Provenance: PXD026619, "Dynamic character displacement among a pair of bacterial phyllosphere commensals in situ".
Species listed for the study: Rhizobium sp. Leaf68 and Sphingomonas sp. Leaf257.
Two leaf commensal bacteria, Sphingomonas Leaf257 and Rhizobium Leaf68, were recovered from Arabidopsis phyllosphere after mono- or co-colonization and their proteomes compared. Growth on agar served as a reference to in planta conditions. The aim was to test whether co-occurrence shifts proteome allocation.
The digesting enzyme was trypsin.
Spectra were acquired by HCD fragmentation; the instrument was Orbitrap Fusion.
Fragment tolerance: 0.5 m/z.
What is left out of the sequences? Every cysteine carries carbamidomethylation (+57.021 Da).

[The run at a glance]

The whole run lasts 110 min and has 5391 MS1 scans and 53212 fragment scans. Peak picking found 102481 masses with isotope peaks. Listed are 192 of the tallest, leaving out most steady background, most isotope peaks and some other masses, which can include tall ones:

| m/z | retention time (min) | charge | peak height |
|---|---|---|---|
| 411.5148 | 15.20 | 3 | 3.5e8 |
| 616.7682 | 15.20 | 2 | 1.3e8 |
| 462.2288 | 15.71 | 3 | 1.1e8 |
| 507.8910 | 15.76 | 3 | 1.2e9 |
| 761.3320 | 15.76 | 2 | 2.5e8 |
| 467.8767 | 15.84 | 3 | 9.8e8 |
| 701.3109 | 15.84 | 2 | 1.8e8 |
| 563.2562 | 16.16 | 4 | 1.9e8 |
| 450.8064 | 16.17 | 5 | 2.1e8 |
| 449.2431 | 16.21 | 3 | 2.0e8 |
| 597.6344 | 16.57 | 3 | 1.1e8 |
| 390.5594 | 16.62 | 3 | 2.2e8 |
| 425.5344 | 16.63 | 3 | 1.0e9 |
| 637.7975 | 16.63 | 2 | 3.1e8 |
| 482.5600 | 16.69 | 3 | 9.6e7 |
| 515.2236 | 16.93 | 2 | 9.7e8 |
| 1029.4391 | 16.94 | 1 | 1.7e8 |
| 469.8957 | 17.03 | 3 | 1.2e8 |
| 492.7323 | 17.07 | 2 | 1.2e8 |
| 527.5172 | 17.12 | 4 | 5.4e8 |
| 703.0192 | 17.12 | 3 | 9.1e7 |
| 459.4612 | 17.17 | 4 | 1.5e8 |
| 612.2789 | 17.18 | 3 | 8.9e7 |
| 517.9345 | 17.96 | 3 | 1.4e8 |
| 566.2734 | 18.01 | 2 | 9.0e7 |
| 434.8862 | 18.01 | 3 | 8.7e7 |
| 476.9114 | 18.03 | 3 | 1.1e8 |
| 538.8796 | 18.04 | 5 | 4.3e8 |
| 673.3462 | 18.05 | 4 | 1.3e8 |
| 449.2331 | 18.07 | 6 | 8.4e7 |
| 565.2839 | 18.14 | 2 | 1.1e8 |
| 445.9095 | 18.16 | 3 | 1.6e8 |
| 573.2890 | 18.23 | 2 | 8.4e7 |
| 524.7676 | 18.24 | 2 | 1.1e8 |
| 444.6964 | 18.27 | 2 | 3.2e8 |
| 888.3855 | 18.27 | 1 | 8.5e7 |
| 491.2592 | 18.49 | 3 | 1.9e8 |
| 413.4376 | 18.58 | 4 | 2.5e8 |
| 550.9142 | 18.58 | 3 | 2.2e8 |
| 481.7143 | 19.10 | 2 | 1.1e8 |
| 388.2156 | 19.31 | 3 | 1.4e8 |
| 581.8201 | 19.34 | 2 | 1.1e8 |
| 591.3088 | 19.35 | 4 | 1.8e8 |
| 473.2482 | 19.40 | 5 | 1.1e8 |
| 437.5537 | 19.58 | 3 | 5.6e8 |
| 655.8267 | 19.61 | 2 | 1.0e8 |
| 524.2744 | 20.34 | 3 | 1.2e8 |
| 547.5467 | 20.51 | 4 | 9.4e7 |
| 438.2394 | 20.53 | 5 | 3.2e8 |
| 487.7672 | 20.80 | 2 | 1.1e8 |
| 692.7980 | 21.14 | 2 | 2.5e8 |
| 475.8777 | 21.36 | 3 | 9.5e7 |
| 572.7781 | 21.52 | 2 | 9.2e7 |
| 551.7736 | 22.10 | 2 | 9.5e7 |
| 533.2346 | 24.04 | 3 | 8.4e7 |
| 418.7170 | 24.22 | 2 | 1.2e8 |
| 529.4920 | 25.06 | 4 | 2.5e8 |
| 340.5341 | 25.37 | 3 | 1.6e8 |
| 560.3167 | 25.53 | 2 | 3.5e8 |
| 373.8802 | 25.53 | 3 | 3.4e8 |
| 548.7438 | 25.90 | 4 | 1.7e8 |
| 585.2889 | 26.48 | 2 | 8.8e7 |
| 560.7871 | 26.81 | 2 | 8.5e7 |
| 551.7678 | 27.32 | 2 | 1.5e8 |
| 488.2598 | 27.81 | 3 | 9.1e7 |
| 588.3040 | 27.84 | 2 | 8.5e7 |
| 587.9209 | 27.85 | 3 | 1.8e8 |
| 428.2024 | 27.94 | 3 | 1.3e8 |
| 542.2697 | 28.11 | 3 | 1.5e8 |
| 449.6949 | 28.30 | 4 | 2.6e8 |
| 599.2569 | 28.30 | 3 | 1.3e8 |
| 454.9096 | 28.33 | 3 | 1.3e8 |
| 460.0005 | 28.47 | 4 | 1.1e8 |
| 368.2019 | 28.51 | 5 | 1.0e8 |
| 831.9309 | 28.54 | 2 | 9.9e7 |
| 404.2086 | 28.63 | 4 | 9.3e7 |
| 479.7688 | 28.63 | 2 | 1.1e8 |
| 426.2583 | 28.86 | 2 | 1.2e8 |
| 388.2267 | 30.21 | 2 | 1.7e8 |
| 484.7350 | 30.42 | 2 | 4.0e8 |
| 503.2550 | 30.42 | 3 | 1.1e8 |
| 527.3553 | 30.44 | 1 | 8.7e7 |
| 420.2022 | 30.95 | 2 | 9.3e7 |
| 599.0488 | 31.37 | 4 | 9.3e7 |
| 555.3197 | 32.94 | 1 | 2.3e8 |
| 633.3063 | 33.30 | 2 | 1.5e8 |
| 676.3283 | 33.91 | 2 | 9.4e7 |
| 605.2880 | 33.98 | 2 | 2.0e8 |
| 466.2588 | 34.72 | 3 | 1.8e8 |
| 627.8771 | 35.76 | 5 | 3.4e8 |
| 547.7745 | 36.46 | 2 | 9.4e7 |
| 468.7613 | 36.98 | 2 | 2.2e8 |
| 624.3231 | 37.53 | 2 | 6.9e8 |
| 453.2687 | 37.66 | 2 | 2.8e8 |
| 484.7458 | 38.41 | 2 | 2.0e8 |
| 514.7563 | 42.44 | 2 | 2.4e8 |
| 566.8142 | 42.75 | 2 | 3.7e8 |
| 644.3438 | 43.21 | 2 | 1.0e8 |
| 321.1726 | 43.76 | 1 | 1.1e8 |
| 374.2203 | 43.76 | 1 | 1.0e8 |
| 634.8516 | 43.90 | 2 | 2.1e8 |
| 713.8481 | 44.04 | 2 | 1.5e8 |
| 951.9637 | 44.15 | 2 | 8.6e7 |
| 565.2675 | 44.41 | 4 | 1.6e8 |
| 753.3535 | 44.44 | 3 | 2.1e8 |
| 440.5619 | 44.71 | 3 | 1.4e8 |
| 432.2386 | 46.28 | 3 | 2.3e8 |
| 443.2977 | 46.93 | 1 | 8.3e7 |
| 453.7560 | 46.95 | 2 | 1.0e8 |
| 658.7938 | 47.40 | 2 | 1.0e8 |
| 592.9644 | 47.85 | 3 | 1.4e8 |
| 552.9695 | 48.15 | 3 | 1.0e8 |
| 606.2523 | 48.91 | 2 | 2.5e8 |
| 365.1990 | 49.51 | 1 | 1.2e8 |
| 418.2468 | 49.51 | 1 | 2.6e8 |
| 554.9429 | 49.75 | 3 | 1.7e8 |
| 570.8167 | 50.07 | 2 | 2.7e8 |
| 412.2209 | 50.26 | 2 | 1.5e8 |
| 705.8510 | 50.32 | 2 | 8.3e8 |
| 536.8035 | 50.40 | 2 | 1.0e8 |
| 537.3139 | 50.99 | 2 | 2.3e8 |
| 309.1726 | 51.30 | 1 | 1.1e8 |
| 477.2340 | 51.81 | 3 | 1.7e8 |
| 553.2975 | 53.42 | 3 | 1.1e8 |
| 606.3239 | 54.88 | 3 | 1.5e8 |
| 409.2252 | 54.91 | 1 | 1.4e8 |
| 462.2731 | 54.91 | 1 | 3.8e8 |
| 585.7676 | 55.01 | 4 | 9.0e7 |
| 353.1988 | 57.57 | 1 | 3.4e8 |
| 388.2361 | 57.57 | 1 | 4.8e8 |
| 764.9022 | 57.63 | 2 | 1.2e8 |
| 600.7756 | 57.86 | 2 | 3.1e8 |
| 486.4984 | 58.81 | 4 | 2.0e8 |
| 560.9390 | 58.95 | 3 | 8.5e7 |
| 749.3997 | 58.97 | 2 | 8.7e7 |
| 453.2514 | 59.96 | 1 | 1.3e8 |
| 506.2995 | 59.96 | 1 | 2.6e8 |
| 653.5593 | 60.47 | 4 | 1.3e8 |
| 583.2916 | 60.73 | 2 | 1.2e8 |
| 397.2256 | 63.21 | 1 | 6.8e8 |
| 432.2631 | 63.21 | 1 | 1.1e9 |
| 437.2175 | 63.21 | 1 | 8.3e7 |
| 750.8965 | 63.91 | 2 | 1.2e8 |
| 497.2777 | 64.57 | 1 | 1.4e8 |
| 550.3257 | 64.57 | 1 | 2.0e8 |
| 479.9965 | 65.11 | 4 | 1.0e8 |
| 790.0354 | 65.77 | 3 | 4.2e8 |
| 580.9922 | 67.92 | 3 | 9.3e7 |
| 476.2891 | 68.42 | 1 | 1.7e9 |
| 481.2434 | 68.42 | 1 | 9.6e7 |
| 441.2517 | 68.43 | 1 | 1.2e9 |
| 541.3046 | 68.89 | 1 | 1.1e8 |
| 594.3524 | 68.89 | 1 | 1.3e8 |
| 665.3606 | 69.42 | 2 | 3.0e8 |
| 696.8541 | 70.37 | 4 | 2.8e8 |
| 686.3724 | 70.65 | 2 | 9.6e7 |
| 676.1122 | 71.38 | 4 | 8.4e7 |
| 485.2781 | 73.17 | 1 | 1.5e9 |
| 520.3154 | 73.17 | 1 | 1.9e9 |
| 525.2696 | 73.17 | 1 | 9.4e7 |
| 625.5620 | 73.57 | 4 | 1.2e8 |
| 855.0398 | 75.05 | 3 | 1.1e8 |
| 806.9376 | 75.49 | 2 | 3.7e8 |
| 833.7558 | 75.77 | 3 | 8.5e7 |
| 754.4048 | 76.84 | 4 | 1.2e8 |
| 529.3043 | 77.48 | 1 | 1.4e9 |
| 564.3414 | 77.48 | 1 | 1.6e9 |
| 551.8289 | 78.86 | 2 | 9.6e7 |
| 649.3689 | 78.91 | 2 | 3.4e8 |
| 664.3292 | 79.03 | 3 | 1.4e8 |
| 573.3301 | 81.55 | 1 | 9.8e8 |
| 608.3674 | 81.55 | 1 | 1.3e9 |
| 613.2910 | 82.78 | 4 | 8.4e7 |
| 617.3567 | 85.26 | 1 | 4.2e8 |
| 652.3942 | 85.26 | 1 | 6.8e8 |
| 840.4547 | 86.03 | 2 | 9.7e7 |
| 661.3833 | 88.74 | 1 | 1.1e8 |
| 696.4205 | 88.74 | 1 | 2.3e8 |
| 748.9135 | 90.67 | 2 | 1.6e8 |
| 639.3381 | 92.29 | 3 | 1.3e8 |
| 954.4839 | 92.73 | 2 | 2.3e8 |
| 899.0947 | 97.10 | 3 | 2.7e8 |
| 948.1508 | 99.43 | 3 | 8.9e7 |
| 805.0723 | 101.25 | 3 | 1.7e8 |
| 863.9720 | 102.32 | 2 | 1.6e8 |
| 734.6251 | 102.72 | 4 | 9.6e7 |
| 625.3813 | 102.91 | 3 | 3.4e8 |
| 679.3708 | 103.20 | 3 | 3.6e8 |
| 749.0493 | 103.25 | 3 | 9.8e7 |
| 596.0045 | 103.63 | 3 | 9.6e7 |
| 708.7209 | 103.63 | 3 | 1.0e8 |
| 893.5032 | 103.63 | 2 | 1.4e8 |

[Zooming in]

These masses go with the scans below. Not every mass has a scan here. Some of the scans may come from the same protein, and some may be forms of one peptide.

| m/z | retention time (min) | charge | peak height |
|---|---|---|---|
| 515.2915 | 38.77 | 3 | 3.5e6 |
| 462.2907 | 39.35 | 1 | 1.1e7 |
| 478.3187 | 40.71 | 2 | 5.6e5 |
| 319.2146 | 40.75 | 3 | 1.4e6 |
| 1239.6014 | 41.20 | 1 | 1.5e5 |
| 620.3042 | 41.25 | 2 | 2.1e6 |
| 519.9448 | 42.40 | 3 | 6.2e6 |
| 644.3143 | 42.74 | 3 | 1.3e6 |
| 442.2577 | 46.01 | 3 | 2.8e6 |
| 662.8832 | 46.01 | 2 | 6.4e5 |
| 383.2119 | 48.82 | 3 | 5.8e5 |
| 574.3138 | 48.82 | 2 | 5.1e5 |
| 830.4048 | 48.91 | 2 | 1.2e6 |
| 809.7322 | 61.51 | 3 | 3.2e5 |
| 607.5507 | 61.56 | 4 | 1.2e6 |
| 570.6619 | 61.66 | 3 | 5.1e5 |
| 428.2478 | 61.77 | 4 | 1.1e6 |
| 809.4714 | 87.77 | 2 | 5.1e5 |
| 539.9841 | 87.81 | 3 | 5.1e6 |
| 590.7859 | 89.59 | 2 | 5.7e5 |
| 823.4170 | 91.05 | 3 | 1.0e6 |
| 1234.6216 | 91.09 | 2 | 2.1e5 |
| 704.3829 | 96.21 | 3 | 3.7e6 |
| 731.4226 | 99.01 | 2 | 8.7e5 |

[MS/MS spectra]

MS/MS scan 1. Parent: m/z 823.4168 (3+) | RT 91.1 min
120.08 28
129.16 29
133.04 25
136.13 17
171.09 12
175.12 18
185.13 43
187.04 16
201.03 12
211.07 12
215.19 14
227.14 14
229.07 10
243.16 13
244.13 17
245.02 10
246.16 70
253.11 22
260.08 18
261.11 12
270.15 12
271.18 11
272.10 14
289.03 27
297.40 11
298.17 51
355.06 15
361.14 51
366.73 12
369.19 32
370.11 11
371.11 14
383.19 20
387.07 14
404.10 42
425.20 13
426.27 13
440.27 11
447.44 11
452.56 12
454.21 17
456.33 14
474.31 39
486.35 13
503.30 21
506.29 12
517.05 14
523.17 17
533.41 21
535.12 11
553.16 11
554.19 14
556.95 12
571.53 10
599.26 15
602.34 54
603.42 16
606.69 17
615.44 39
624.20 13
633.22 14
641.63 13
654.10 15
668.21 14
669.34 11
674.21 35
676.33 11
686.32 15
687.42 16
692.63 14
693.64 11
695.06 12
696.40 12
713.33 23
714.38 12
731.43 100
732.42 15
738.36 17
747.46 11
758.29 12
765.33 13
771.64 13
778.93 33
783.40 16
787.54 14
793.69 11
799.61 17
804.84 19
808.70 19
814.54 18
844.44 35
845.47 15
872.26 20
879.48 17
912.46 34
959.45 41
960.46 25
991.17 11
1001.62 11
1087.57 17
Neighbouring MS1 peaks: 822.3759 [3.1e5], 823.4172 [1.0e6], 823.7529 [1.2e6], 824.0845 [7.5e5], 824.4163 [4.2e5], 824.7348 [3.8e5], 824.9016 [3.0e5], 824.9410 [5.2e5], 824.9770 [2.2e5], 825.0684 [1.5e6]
Sequence: IAIIAGEDEPLVCQDIEQIDAR
How sure: firm, 99%
Annotated peaks: 175.12: y1, 185.13: b2, 246.16: y2, 298.17: b3, 361.14: y3, 474.31: y4, 602.34: y5, 603.42: y5 isotope, 674.21: y11++, 713.33: y6-H2O, 731.43: y6, 732.42: y6 isotope, 778.93: y13++, 783.40: b8, 844.44: y7, 845.47: y7 isotope, 912.46: b9, 959.45: y8, 960.46: y8 isotope, 1087.57: y9

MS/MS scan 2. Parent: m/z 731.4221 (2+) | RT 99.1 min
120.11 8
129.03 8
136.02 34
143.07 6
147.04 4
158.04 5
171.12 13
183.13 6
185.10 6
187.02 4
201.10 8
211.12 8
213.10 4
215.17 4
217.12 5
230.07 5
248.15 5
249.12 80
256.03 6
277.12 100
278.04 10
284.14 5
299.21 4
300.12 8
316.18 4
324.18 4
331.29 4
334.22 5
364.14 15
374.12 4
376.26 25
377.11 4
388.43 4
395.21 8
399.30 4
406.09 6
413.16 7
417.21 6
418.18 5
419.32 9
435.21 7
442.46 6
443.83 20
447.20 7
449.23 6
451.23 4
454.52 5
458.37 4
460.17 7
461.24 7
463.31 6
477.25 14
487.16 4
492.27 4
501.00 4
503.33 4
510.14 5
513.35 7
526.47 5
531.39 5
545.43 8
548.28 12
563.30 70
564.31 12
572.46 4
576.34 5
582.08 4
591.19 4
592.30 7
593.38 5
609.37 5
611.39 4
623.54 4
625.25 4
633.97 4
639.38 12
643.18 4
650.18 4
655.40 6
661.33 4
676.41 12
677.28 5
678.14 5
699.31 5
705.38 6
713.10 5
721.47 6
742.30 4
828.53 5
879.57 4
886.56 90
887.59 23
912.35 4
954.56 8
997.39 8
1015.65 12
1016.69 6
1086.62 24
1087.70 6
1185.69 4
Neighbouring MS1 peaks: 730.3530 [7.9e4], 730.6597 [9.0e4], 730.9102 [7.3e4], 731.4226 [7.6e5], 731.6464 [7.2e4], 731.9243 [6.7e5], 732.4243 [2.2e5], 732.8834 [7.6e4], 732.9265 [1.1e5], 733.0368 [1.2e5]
Sequence: YLVAEPLLPAFTK
How sure: firm, 99%
Annotated peaks: 120.11: imm. F, 129.03: y1-H2O, 147.04: y1, 248.15: y2, 249.12: a2, 277.12: b2, 376.26: b3, 377.11: b3 isotope, 395.21: y3, 419.32: a4, 443.83: y8++, 447.20: b4, 449.23: y4-NH3, 548.28: a5, 563.30: y5, 564.31: y5 isotope, 576.34: b5, 655.40: b6-H2O, 676.41: y6, 677.28: y6 isotope, 886.56: y8, 887.59: y8 isotope, 1015.65: y9, 1016.69: y9 isotope, 1086.62: y10, 1087.70: y10 isotope, 1185.69: y11

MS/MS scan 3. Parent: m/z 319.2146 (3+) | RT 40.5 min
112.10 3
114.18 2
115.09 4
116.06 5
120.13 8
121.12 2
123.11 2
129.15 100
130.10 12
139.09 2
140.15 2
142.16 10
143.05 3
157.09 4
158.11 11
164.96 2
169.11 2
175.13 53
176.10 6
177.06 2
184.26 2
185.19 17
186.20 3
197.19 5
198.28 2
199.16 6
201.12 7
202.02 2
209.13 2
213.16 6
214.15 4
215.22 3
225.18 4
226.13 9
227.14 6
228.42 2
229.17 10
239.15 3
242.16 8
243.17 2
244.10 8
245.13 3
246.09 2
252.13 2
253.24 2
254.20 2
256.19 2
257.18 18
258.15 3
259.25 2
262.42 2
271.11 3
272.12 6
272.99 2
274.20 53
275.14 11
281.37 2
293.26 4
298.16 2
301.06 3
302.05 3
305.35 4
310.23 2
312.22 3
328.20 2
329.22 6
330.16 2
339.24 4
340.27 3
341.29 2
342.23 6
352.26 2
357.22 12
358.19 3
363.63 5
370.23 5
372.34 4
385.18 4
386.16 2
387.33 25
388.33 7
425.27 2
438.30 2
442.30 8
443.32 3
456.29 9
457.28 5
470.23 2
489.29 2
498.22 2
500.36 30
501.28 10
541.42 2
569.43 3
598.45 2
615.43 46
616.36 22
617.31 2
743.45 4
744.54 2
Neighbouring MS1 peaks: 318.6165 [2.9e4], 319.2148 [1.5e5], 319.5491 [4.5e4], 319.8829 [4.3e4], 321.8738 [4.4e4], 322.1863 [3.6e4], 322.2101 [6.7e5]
Sequence: VLKDIIVR
How sure: good, 90%
Annotated peaks: 158.11: y1-NH3, 175.13: y1, 185.19: a2, 213.16: b2, 257.18: y2-NH3, 274.20: y2, 387.33: y3, 388.33: y3 isotope, 456.29: b4, 500.36: y4, 501.28: y4 isotope, 569.43: b5, 615.43: y5, 616.36: y5 isotope, 743.45: y6, 744.54: y6 isotope

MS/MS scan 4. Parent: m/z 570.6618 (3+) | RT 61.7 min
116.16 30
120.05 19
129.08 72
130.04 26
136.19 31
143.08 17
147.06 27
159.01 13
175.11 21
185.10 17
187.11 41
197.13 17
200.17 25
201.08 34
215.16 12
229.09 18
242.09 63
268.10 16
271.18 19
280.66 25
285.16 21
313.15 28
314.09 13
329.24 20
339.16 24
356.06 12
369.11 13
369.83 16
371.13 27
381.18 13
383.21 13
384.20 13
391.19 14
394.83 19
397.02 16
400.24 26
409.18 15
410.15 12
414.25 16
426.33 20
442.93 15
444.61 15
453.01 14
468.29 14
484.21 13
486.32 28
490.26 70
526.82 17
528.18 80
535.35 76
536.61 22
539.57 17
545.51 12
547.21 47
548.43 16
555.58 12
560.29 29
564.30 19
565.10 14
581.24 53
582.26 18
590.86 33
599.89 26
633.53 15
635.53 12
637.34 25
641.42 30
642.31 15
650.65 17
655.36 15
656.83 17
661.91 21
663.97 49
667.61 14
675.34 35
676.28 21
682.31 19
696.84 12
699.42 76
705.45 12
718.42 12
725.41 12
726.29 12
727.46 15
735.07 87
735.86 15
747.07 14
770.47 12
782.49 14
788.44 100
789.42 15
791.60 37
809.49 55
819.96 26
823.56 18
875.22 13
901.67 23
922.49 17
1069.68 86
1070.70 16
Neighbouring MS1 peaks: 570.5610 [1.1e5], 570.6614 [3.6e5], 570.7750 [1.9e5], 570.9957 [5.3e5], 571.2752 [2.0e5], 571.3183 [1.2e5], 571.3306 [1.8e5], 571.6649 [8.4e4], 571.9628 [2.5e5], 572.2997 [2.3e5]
Sequence: AGLAAKEPAILDRWAK
How sure: firm, 99%
Annotated peaks: 129.08: b2, 147.06: y1, 159.01: imm. W, 200.17: y2-H2O, 201.08: y2-NH3, 242.09: b3, 285.16: a4, 313.15: b4, 369.83: b8++, 490.26: y13+++, 528.18: y14+++, 535.35: y9++, 547.21: y15+++, 560.29: y4, 599.89: y10++, 641.42: b7, 642.31: b7 isotope, 663.97: y11++, 675.34: y5, 699.42: y12++, 735.07: y13++, 747.07: b14++, 770.47: y6-H2O, 782.49: b15++ or y14-H2O++, 788.44: y6, 789.42: y6 isotope, 791.60: y14++, 809.49: b9, 819.96: y15++, 901.67: y7, 922.49: b10, 1069.68: y9, 1070.70: y9 isotope

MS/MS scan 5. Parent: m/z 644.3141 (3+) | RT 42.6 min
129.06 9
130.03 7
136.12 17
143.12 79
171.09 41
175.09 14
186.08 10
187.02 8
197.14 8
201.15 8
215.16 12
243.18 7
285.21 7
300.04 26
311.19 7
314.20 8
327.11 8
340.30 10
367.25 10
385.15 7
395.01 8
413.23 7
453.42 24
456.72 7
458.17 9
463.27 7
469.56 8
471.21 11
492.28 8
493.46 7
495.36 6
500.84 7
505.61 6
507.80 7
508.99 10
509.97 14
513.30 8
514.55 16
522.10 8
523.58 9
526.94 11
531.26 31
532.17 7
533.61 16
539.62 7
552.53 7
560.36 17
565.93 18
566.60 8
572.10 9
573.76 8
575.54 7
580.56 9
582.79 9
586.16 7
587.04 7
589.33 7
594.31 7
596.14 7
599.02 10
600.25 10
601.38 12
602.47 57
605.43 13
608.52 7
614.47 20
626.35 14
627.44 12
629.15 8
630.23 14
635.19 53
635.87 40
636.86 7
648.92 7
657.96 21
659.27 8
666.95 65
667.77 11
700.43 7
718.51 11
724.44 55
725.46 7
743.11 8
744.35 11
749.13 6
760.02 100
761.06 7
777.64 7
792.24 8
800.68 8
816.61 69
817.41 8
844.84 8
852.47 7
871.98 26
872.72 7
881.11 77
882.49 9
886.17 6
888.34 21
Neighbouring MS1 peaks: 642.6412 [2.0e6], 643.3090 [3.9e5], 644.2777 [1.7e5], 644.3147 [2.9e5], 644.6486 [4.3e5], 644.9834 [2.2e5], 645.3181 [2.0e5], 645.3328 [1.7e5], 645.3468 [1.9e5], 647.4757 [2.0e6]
Sequence: AVELADEGQIPTTCRDR
How sure: firm, 99%
Annotated peaks: 143.12: a2, 171.09: b2, 175.09: y1, 300.04: b3, 413.23: b4, 453.42: y7++, 509.97: y8++, 573.76: y9++, 602.47: y10++, 666.95: y11++, 724.44: y12++, 760.02: y13++, 816.61: y14++, 881.11: y15++

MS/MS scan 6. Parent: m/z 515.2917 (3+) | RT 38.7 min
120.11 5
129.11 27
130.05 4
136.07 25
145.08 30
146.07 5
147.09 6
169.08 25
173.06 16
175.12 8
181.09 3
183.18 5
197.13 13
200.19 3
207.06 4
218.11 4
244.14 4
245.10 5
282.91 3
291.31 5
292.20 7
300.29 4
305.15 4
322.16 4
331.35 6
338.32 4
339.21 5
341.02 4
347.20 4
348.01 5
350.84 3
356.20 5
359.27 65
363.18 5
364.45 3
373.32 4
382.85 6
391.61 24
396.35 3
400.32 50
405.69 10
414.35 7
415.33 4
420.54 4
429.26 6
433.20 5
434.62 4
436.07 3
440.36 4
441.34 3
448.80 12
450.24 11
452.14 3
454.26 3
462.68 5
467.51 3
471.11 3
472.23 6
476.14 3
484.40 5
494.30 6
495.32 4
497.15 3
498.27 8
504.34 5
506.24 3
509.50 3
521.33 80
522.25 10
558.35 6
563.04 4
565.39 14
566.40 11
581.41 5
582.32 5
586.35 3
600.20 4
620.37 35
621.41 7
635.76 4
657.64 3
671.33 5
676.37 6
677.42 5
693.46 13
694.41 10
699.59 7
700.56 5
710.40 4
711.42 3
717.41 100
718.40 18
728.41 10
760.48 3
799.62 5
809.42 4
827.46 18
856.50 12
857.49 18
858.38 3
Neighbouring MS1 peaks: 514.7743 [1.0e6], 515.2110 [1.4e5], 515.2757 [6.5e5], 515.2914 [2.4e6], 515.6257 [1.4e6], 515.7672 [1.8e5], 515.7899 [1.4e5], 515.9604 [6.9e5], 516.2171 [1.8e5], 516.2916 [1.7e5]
Sequence: KLNKDEVPVAQFR
How sure: firm, 99%
Annotated peaks: 120.11: imm. F, 175.12: y1, 322.16: y2, 356.20: b3, 359.27: y6++, 405.69: b7-NH3++ or b7-H2O++, 450.24: y3, 484.40: b4, 521.33: y4, 522.25: y4 isotope, 620.37: y5, 621.41: y5 isotope, 717.41: y6, 718.40: y6 isotope, 728.41: b6, 827.46: b7

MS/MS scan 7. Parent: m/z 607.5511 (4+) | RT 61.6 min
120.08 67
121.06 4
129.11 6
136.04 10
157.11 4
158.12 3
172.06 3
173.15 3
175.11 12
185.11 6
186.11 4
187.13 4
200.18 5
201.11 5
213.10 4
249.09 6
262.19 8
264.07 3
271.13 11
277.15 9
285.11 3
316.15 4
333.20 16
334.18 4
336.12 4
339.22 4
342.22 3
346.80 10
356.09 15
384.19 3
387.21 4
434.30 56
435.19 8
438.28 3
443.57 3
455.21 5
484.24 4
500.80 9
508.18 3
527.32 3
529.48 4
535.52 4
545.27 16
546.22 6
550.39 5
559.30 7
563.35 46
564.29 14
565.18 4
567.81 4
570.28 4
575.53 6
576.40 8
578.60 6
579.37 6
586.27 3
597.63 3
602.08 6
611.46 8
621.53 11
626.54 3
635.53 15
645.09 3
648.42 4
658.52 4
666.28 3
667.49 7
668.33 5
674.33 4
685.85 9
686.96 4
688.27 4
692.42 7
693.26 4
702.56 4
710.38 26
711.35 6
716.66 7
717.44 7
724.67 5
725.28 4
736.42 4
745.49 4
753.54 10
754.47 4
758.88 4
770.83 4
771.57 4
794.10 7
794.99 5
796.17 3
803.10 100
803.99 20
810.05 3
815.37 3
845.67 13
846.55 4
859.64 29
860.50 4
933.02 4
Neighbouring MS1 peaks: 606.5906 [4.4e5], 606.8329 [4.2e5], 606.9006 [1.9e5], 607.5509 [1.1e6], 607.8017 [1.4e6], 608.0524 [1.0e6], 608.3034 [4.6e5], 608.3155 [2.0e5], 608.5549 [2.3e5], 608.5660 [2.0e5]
Sequence: VGNLAGGQHQHGIYGDIFETASR
How sure: firm, 99%
Annotated peaks: 120.08: imm. F, 129.11: a2, 136.04: imm. Y, 175.11: y1, 262.19: y2, 271.13: b3, 333.20: y3, 384.19: b4, 434.30: y4, 435.19: y4 isotope, 438.28: b5-NH3, 455.21: b5, 545.27: y5-H2O, 563.35: y5, 564.29: y5 isotope, 635.53: b13++, 710.38: y6, 711.35: y6 isotope, 803.10: b16++, 859.64: b17++

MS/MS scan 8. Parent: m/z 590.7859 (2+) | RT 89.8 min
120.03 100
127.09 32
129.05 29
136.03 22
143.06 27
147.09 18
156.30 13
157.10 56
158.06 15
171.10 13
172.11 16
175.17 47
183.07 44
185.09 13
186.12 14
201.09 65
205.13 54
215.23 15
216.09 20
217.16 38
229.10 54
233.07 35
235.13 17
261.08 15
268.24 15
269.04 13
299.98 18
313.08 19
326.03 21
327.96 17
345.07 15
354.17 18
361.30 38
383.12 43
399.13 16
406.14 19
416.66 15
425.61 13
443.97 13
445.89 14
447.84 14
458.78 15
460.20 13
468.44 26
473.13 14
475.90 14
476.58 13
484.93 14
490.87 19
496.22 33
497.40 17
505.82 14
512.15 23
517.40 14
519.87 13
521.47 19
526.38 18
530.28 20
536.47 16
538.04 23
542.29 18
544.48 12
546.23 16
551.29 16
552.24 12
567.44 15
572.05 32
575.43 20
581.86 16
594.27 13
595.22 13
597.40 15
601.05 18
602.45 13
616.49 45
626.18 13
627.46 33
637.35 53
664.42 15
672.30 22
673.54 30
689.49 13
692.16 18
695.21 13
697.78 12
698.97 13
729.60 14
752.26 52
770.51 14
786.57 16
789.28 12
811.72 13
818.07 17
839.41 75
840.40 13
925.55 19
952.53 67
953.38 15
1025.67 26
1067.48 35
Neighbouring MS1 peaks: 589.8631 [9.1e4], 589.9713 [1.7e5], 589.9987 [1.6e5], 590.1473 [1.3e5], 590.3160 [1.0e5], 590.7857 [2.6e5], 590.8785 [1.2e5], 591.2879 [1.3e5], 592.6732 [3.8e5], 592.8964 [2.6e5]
Sequence: IDLSDFEWR
How sure: firm, 98%
Annotated peaks: 120.03: imm. F, 157.10: y1-H2O, 175.17: y1, 201.09: a2, 229.10: b2, 361.30: y2, 581.86: p-H2O++, 637.35: y4, 752.26: y5, 839.41: y6, 840.40: y6 isotope, 952.53: y7, 953.38: y7 isotope, 1067.48: y8

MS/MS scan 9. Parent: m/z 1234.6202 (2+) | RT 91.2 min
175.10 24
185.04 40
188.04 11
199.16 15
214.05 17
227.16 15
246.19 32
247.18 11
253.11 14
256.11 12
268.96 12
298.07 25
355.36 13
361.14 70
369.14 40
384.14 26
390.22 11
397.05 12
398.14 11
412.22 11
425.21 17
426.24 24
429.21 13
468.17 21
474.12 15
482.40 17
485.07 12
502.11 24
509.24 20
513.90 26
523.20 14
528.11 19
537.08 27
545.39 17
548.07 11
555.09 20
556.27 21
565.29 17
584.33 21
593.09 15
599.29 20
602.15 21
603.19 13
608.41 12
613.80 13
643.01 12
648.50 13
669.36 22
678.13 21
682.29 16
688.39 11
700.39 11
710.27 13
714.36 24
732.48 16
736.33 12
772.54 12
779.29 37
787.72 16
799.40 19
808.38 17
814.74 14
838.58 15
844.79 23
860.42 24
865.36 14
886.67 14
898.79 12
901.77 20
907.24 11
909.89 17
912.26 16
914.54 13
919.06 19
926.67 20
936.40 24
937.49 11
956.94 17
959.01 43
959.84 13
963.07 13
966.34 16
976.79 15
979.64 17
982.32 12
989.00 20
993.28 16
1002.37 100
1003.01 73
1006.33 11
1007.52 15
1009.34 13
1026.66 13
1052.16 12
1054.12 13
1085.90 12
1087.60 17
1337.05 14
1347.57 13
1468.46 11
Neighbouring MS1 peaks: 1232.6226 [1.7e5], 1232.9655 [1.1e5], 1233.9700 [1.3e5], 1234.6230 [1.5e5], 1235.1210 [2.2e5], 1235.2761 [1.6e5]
Same neutral mass as scan 1, in a different charge state and at about the same time. Shared peaks include scan 1's b9, y1, y2, y3, y4, y5, y9 and y13++.
Sequence: IAIIAGEDEPLVCQDIEQIDAR
How sure: firm, 98%
Annotated peaks: 175.10: y1, 185.04: b2, 246.19: y2, 298.07: b3, 361.14: y3, 474.12: y4, 482.40: b5, 602.15: y5, 779.29: y13++, 912.26: b9, 1009.34: b10, 1087.60: y9

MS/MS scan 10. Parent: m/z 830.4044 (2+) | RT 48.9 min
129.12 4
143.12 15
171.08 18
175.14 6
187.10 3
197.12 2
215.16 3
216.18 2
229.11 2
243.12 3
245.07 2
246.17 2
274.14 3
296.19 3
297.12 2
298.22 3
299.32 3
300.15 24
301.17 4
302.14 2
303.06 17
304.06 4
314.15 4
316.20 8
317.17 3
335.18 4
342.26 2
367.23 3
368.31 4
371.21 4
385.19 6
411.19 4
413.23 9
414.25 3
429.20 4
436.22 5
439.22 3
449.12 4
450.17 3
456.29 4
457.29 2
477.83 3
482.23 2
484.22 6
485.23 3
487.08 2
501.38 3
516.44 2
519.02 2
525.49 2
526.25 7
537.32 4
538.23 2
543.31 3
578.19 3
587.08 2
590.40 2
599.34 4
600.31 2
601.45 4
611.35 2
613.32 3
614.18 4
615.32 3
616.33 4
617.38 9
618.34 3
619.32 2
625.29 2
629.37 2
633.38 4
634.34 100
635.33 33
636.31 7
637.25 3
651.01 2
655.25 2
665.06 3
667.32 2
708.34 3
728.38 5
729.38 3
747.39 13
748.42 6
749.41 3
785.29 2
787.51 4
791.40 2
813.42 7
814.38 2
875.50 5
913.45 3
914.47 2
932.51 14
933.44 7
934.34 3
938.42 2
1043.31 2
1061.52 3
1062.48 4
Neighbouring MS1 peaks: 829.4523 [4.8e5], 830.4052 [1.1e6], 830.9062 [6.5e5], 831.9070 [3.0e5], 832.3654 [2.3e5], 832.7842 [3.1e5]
Against scan 5, this peptide measures about 271.13 Da lighter. Recurring here: scan 5's b2, b3, b4 and y1.
Sequence: AVELADEGQIPTTCR
How sure: firm, 99%
Annotated peaks: 143.12: a2, 171.08: b2, 175.14: y1, 300.15: b3, 335.18: y2, 413.23: b4, 414.25: b4 isotope, 436.22: y3, 456.29: a5, 484.22: b5, 537.32: y4, 599.34: b6, 600.31: b6 isotope, 616.33: y5-H2O, 617.38: y5-NH3, 618.34: y5-NH3 isotope, 634.34: y5, 635.33: y5 isotope, 728.38: b7, 747.39: y6, 748.42: y6 isotope, 785.29: b8, 875.50: y7, 913.45: b9, 932.51: y8, 933.44: y8 isotope, 1061.52: y9

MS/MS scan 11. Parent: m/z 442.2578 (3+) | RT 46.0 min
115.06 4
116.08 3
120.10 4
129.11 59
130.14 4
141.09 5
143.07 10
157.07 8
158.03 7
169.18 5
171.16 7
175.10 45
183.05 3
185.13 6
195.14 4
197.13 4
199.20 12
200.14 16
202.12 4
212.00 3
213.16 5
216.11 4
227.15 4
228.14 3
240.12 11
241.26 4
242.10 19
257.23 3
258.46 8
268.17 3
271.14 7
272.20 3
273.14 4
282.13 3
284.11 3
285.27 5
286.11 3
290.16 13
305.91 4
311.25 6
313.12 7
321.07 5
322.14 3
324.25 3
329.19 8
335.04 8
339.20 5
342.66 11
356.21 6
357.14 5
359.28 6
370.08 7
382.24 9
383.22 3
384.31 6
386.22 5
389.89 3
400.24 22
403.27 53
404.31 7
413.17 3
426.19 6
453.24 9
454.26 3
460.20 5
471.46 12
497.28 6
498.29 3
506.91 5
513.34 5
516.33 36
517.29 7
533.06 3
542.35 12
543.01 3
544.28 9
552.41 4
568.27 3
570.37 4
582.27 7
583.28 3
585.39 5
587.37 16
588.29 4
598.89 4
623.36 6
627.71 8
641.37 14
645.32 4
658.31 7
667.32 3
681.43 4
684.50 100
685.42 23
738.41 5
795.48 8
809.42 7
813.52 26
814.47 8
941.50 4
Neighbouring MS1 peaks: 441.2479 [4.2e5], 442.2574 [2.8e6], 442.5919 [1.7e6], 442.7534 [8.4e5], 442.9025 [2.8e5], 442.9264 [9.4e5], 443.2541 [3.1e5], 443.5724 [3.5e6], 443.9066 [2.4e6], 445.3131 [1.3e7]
Relative to scan 4, the neutral mass is about 385.21 Da lighter. The peaks in common include scan 4's b2, b3, b4, b7 and b9. Moved by the same mass: scan 4's y4 to 175.10 (y1 here), y5 to 290.16 (y2 here), y6 to 403.27 (y3 here), y7 to 516.33 (y4 here), y9 to 684.50 (y6 here).
Sequence: AGLAAKEPAILDR
How sure: firm, 99%
Annotated peaks: 129.11: b2, 157.07: y1-H2O or b4++, 175.10: y1, 242.10: b3, 290.16: y2, 313.12: b4, 342.66: y6++, 384.31: b5, 403.27: y3, 404.31: y3 isotope, 453.24: b10-NH3++ or b10-H2O++, 471.46: y8++, 516.33: y4, 517.29: y4 isotope, 542.35: y10++, 587.37: y5, 588.29: y5 isotope, 598.89: y11++, 641.37: b7, 684.50: y6, 685.42: y6 isotope, 738.41: b8, 809.42: b9, 813.52: y7, 814.47: y7 isotope, 941.50: y8

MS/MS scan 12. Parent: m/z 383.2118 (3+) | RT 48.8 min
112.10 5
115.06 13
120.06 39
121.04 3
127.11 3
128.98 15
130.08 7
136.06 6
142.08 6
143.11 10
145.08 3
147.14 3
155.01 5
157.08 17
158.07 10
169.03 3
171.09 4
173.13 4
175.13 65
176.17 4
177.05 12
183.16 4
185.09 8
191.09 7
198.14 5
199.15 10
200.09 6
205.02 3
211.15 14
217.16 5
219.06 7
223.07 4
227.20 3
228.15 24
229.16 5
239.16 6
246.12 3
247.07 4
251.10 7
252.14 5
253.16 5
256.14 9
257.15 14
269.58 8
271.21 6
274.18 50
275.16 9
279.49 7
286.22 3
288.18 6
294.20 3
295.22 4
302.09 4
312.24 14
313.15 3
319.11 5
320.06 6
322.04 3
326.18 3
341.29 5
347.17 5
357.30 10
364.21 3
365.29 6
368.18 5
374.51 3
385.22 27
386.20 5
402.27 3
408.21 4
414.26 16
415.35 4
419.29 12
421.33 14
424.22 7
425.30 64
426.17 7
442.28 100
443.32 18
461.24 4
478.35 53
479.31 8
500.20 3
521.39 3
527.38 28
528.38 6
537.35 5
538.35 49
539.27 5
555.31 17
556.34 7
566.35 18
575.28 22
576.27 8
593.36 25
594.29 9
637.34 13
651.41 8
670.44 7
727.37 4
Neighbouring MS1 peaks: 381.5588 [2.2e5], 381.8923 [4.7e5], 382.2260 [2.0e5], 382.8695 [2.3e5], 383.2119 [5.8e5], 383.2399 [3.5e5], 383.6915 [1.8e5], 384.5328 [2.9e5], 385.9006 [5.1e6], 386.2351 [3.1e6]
Sequence: RVEGLDGFVR
How sure: firm, 99%
Annotated peaks: 120.06: imm. F, 175.13: y1, 211.15: y3++, 228.15: a2, 256.14: b2 or y2-H2O, 257.15: y2-NH3, 274.18: y2, 357.30: a3, 385.22: b3, 386.20: b3 isotope, 414.26: a4, 421.33: y3, 442.28: b4, 443.32: b4 isotope, 478.35: y4, 479.31: y4 isotope, 555.31: b5, 556.34: b5 isotope, 575.28: y5-H2O, 593.36: y5, 594.29: y5 isotope, 670.44: b6, 727.37: b7

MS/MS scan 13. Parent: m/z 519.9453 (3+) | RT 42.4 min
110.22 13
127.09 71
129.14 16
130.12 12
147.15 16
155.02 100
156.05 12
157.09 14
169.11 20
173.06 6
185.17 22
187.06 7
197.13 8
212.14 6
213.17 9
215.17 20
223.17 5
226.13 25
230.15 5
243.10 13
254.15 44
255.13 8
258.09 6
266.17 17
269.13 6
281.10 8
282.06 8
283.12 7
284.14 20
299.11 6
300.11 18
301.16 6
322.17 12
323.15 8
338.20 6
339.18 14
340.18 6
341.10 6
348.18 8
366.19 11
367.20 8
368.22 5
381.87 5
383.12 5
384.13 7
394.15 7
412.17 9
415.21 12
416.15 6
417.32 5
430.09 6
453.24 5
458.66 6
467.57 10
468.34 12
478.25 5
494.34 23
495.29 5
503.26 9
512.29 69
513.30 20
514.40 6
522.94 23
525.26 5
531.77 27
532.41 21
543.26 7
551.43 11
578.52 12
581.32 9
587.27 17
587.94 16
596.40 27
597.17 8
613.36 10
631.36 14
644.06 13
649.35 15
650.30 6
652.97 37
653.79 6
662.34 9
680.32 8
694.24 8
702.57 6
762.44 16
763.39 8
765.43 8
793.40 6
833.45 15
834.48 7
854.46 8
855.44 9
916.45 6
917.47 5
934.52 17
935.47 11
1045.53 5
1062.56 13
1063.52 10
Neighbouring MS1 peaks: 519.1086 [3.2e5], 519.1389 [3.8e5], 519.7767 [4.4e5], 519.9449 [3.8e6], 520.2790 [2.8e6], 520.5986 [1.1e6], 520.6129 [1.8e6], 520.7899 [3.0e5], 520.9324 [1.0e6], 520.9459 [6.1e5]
Sequence: GPVLEGATALHPMHK
How sure: firm, 99%
Annotated peaks: 110.22: imm. H, 127.09: a2, 129.14: y1-H2O, 147.15: y1, 155.02: b2, 226.13: a3, 254.15: b3, 266.17: y2-H2O, 284.14: y2, 415.21: y3, 478.25: b5-H2O, 494.34: y9-H2O++ or y4-H2O, 503.26: y9++, 512.29: y4, 513.30: y4 isotope, 531.77: y10++, 596.40: y11++, 631.36: y5-H2O, 649.35: y5, 650.30: y5 isotope, 652.97: y12++, 702.57: y13++, 762.44: y6, 763.39: y6 isotope, 833.45: y7, 834.48: y7 isotope, 934.52: y8, 935.47: y8 isotope, 1045.53: y10-NH3, 1062.56: y10, 1063.52: y10 isotope

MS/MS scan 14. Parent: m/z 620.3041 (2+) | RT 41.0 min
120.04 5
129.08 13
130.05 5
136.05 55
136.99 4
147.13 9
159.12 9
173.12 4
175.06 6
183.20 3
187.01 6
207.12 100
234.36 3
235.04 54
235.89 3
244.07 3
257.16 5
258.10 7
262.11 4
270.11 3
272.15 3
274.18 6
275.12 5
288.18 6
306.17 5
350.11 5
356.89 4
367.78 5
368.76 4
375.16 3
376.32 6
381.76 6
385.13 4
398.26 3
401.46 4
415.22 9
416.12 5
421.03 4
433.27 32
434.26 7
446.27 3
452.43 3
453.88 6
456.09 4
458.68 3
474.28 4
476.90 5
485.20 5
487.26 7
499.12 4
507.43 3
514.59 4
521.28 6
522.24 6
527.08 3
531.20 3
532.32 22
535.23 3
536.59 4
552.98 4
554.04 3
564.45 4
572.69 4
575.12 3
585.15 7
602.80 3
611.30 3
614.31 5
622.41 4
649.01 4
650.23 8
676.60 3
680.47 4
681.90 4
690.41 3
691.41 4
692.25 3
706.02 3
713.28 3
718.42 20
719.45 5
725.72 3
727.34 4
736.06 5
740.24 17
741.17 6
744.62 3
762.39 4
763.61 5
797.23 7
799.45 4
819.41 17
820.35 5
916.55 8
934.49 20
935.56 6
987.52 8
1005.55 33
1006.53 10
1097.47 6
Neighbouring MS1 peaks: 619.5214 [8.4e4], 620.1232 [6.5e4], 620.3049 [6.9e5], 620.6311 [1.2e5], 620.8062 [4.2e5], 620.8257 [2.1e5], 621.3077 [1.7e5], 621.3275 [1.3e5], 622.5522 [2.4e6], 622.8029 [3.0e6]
Sequence: AYADTWVGTQK
How sure: firm, 99%
Annotated peaks: 129.08: y1-H2O, 136.05: imm. Y, 147.13: y1, 159.12: imm. W, 207.12: a2, 235.04: b2, 257.16: y2-H2O, 288.18: b3-H2O, 306.17: b3, 376.32: y3, 415.22: y4-H2O, 433.27: y4, 434.26: y4 isotope, 522.24: b5, 532.32: y5, 718.42: y6, 719.45: y6 isotope, 819.41: y7, 820.35: y7 isotope, 916.55: y8-H2O, 934.49: y8, 935.56: y8 isotope, 987.52: y9-H2O, 1005.55: y9, 1006.53: y9 isotope

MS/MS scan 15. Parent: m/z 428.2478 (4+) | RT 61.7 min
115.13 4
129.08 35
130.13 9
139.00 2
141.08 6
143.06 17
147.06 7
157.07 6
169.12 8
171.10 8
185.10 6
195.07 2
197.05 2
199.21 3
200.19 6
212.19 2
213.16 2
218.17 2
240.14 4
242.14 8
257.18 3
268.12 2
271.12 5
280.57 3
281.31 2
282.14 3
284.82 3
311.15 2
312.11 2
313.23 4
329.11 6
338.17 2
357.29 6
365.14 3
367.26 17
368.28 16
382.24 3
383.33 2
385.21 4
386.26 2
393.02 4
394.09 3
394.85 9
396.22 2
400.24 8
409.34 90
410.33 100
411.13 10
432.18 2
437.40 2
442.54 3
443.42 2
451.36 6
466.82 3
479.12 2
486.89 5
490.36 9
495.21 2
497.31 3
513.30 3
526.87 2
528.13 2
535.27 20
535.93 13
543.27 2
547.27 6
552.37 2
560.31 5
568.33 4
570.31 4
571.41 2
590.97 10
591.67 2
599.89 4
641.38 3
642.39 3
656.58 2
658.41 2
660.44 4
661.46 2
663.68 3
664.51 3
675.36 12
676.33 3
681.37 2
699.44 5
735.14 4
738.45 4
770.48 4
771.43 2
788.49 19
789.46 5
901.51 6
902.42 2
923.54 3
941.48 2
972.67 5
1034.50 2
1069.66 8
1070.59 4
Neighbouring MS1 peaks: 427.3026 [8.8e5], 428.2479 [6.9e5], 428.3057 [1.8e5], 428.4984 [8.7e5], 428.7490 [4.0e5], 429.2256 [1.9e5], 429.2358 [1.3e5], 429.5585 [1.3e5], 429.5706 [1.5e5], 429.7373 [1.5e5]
Same neutral mass as scan 4, in a different charge state and at about the same time. Recurring here: scan 4's y5, y6, y7, y9, y9++, y10++, y12++ and y13+++.
Sequence: AGLAAKEPAILDRWAK
How sure: firm, 99%
Annotated peaks: 129.08: b2, 147.06: y1, 200.19: y2-H2O, 218.17: y2, 242.14: b3, 313.23: b4, 394.85: y6++, 400.24: y10+++, 486.89: y8++, 490.36: y13+++, 535.27: y9++, 560.31: y4, 590.97: y10-H2O++, 599.89: y10++, 641.38: b7, 675.36: y5, 676.33: y5 isotope, 699.44: y12++, 738.45: b8, 770.48: y6-H2O, 771.43: y6-H2O isotope, 788.49: y6, 789.46: y6 isotope, 901.51: y7, 902.42: y7 isotope, 972.67: y8, 1069.66: y9, 1070.59: y9 isotope

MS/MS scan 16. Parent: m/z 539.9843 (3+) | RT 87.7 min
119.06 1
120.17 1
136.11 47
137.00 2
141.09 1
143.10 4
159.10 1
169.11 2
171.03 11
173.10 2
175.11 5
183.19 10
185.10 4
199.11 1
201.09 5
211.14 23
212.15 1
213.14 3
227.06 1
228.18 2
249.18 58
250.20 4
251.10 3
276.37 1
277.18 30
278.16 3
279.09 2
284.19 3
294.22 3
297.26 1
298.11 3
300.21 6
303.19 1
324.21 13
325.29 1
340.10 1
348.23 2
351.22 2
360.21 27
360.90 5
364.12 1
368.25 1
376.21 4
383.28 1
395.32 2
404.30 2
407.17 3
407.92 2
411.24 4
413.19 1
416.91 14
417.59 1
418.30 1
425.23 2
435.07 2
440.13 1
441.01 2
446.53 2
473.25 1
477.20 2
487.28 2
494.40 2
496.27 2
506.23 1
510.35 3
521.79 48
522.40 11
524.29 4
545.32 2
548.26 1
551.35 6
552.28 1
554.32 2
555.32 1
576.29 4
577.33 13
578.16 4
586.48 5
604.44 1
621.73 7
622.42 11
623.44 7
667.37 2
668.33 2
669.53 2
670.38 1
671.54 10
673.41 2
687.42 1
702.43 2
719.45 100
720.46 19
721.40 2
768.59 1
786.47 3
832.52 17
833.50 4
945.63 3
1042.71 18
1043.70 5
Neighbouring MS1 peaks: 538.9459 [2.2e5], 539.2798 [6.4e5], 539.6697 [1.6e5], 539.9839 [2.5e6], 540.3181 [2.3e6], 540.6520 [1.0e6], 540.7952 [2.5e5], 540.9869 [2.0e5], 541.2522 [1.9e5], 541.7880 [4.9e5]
Against scan 2, this peptide measures about 156.10 Da heavier. Shared peaks include scan 2's b2, b3 and b5. Shifted by that mass, divided by the ion's charge: that scan's y3 to 551.35 (y4 here), y5 to 719.45 (y6 here), y6 to 832.52 (y7 here), y8 to 1042.71 (y9 here), y8++ to 521.79 (y9++ here).
Sequence: YLVAEPLLPAFTKR
How sure: firm, 99%
Annotated peaks: 136.11: imm. Y, 175.11: y1, 249.18: a2, 277.18: b2, 360.21: y6++, 376.21: b3, 416.91: y7++, 521.79: y9++, 551.35: y4, 552.28: y4 isotope, 576.29: b5, 577.33: y10-H2O++, 586.48: y10++, 622.42: y5, 671.54: y12++, 673.41: b6, 702.43: y6-NH3, 719.45: y6, 720.46: y6 isotope, 786.47: b7, 832.52: y7, 833.50: y7 isotope, 945.63: y8, 1042.71: y9, 1043.70: y9 isotope

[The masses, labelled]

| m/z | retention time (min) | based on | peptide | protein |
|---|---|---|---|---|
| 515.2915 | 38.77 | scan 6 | KLNKDEVPVAQFR | ileS |
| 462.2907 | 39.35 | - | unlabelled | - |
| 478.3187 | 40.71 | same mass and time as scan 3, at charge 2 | VLKDIIVR | ileS |
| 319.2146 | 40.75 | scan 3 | VLKDIIVR | ileS |
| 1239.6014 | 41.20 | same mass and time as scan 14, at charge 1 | AYADTWVGTQK | ileS |
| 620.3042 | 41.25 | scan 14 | AYADTWVGTQK | ileS |
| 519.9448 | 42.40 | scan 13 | GPVLEGATALHPMHK | ileS |
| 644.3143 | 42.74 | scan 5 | AVELADEGQIPTTCRDR | Glycoside hydrolase family 15 (A0A147J3I3) |
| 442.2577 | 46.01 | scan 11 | AGLAAKEPAILDR | ileS |
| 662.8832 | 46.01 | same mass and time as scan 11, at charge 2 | AGLAAKEPAILDR | ileS |
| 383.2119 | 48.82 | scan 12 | RVEGLDGFVR | Glycoside hydrolase family 15 (A0A147J3I3) |
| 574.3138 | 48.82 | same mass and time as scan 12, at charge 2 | RVEGLDGFVR | Glycoside hydrolase family 15 (A0A147J3I3) |
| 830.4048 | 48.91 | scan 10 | AVELADEGQIPTTCR | Glycoside hydrolase family 15 (A0A147J3I3) |
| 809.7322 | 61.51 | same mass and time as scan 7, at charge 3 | VGNLAGGQHQHGIYGDIFETASR | Glycoside hydrolase family 15 (A0A147J3I3) |
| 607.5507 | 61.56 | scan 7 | VGNLAGGQHQHGIYGDIFETASR | Glycoside hydrolase family 15 (A0A147J3I3) |
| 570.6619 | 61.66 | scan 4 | AGLAAKEPAILDRWAK | ileS |
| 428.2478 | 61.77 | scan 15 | AGLAAKEPAILDRWAK | ileS |
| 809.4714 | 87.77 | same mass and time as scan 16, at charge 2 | YLVAEPLLPAFTKR | ileS |
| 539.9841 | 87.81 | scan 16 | YLVAEPLLPAFTKR | ileS |
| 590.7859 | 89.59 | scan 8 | IDLSDFEWR | a variant or close relative of Glycoside hydrolase family 15 (A0A147J3I3) |
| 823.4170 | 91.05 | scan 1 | IAIIAGEDEPLVCQDIEQIDAR | Glycoside hydrolase family 15 (A0A147J3I3) |
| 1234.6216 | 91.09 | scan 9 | IAIIAGEDEPLVCQDIEQIDAR | Glycoside hydrolase family 15 (A0A147J3I3) |
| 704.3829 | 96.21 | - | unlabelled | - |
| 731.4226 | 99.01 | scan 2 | YLVAEPLLPAFTK | ileS |

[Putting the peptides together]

- Scans 1, 5, 7, 8, 9, 10 and 12: 6 peptides of Glycoside hydrolase family 15 (SB4_00790, A0A147J3I3, Sphingomonas sanguinis) or of its close relatives.
- Scans 2, 3, 4, 6, 11, 13, 14, 15 and 16: 8 peptides of Isoleucine--tRNA ligase (ileS, A0A147HRU5, Sphingomonas sanguinis). These scans cover residues 22-37, 76-83, 117-129, 134-144, 270-283 and 297-311 of its 943 residues.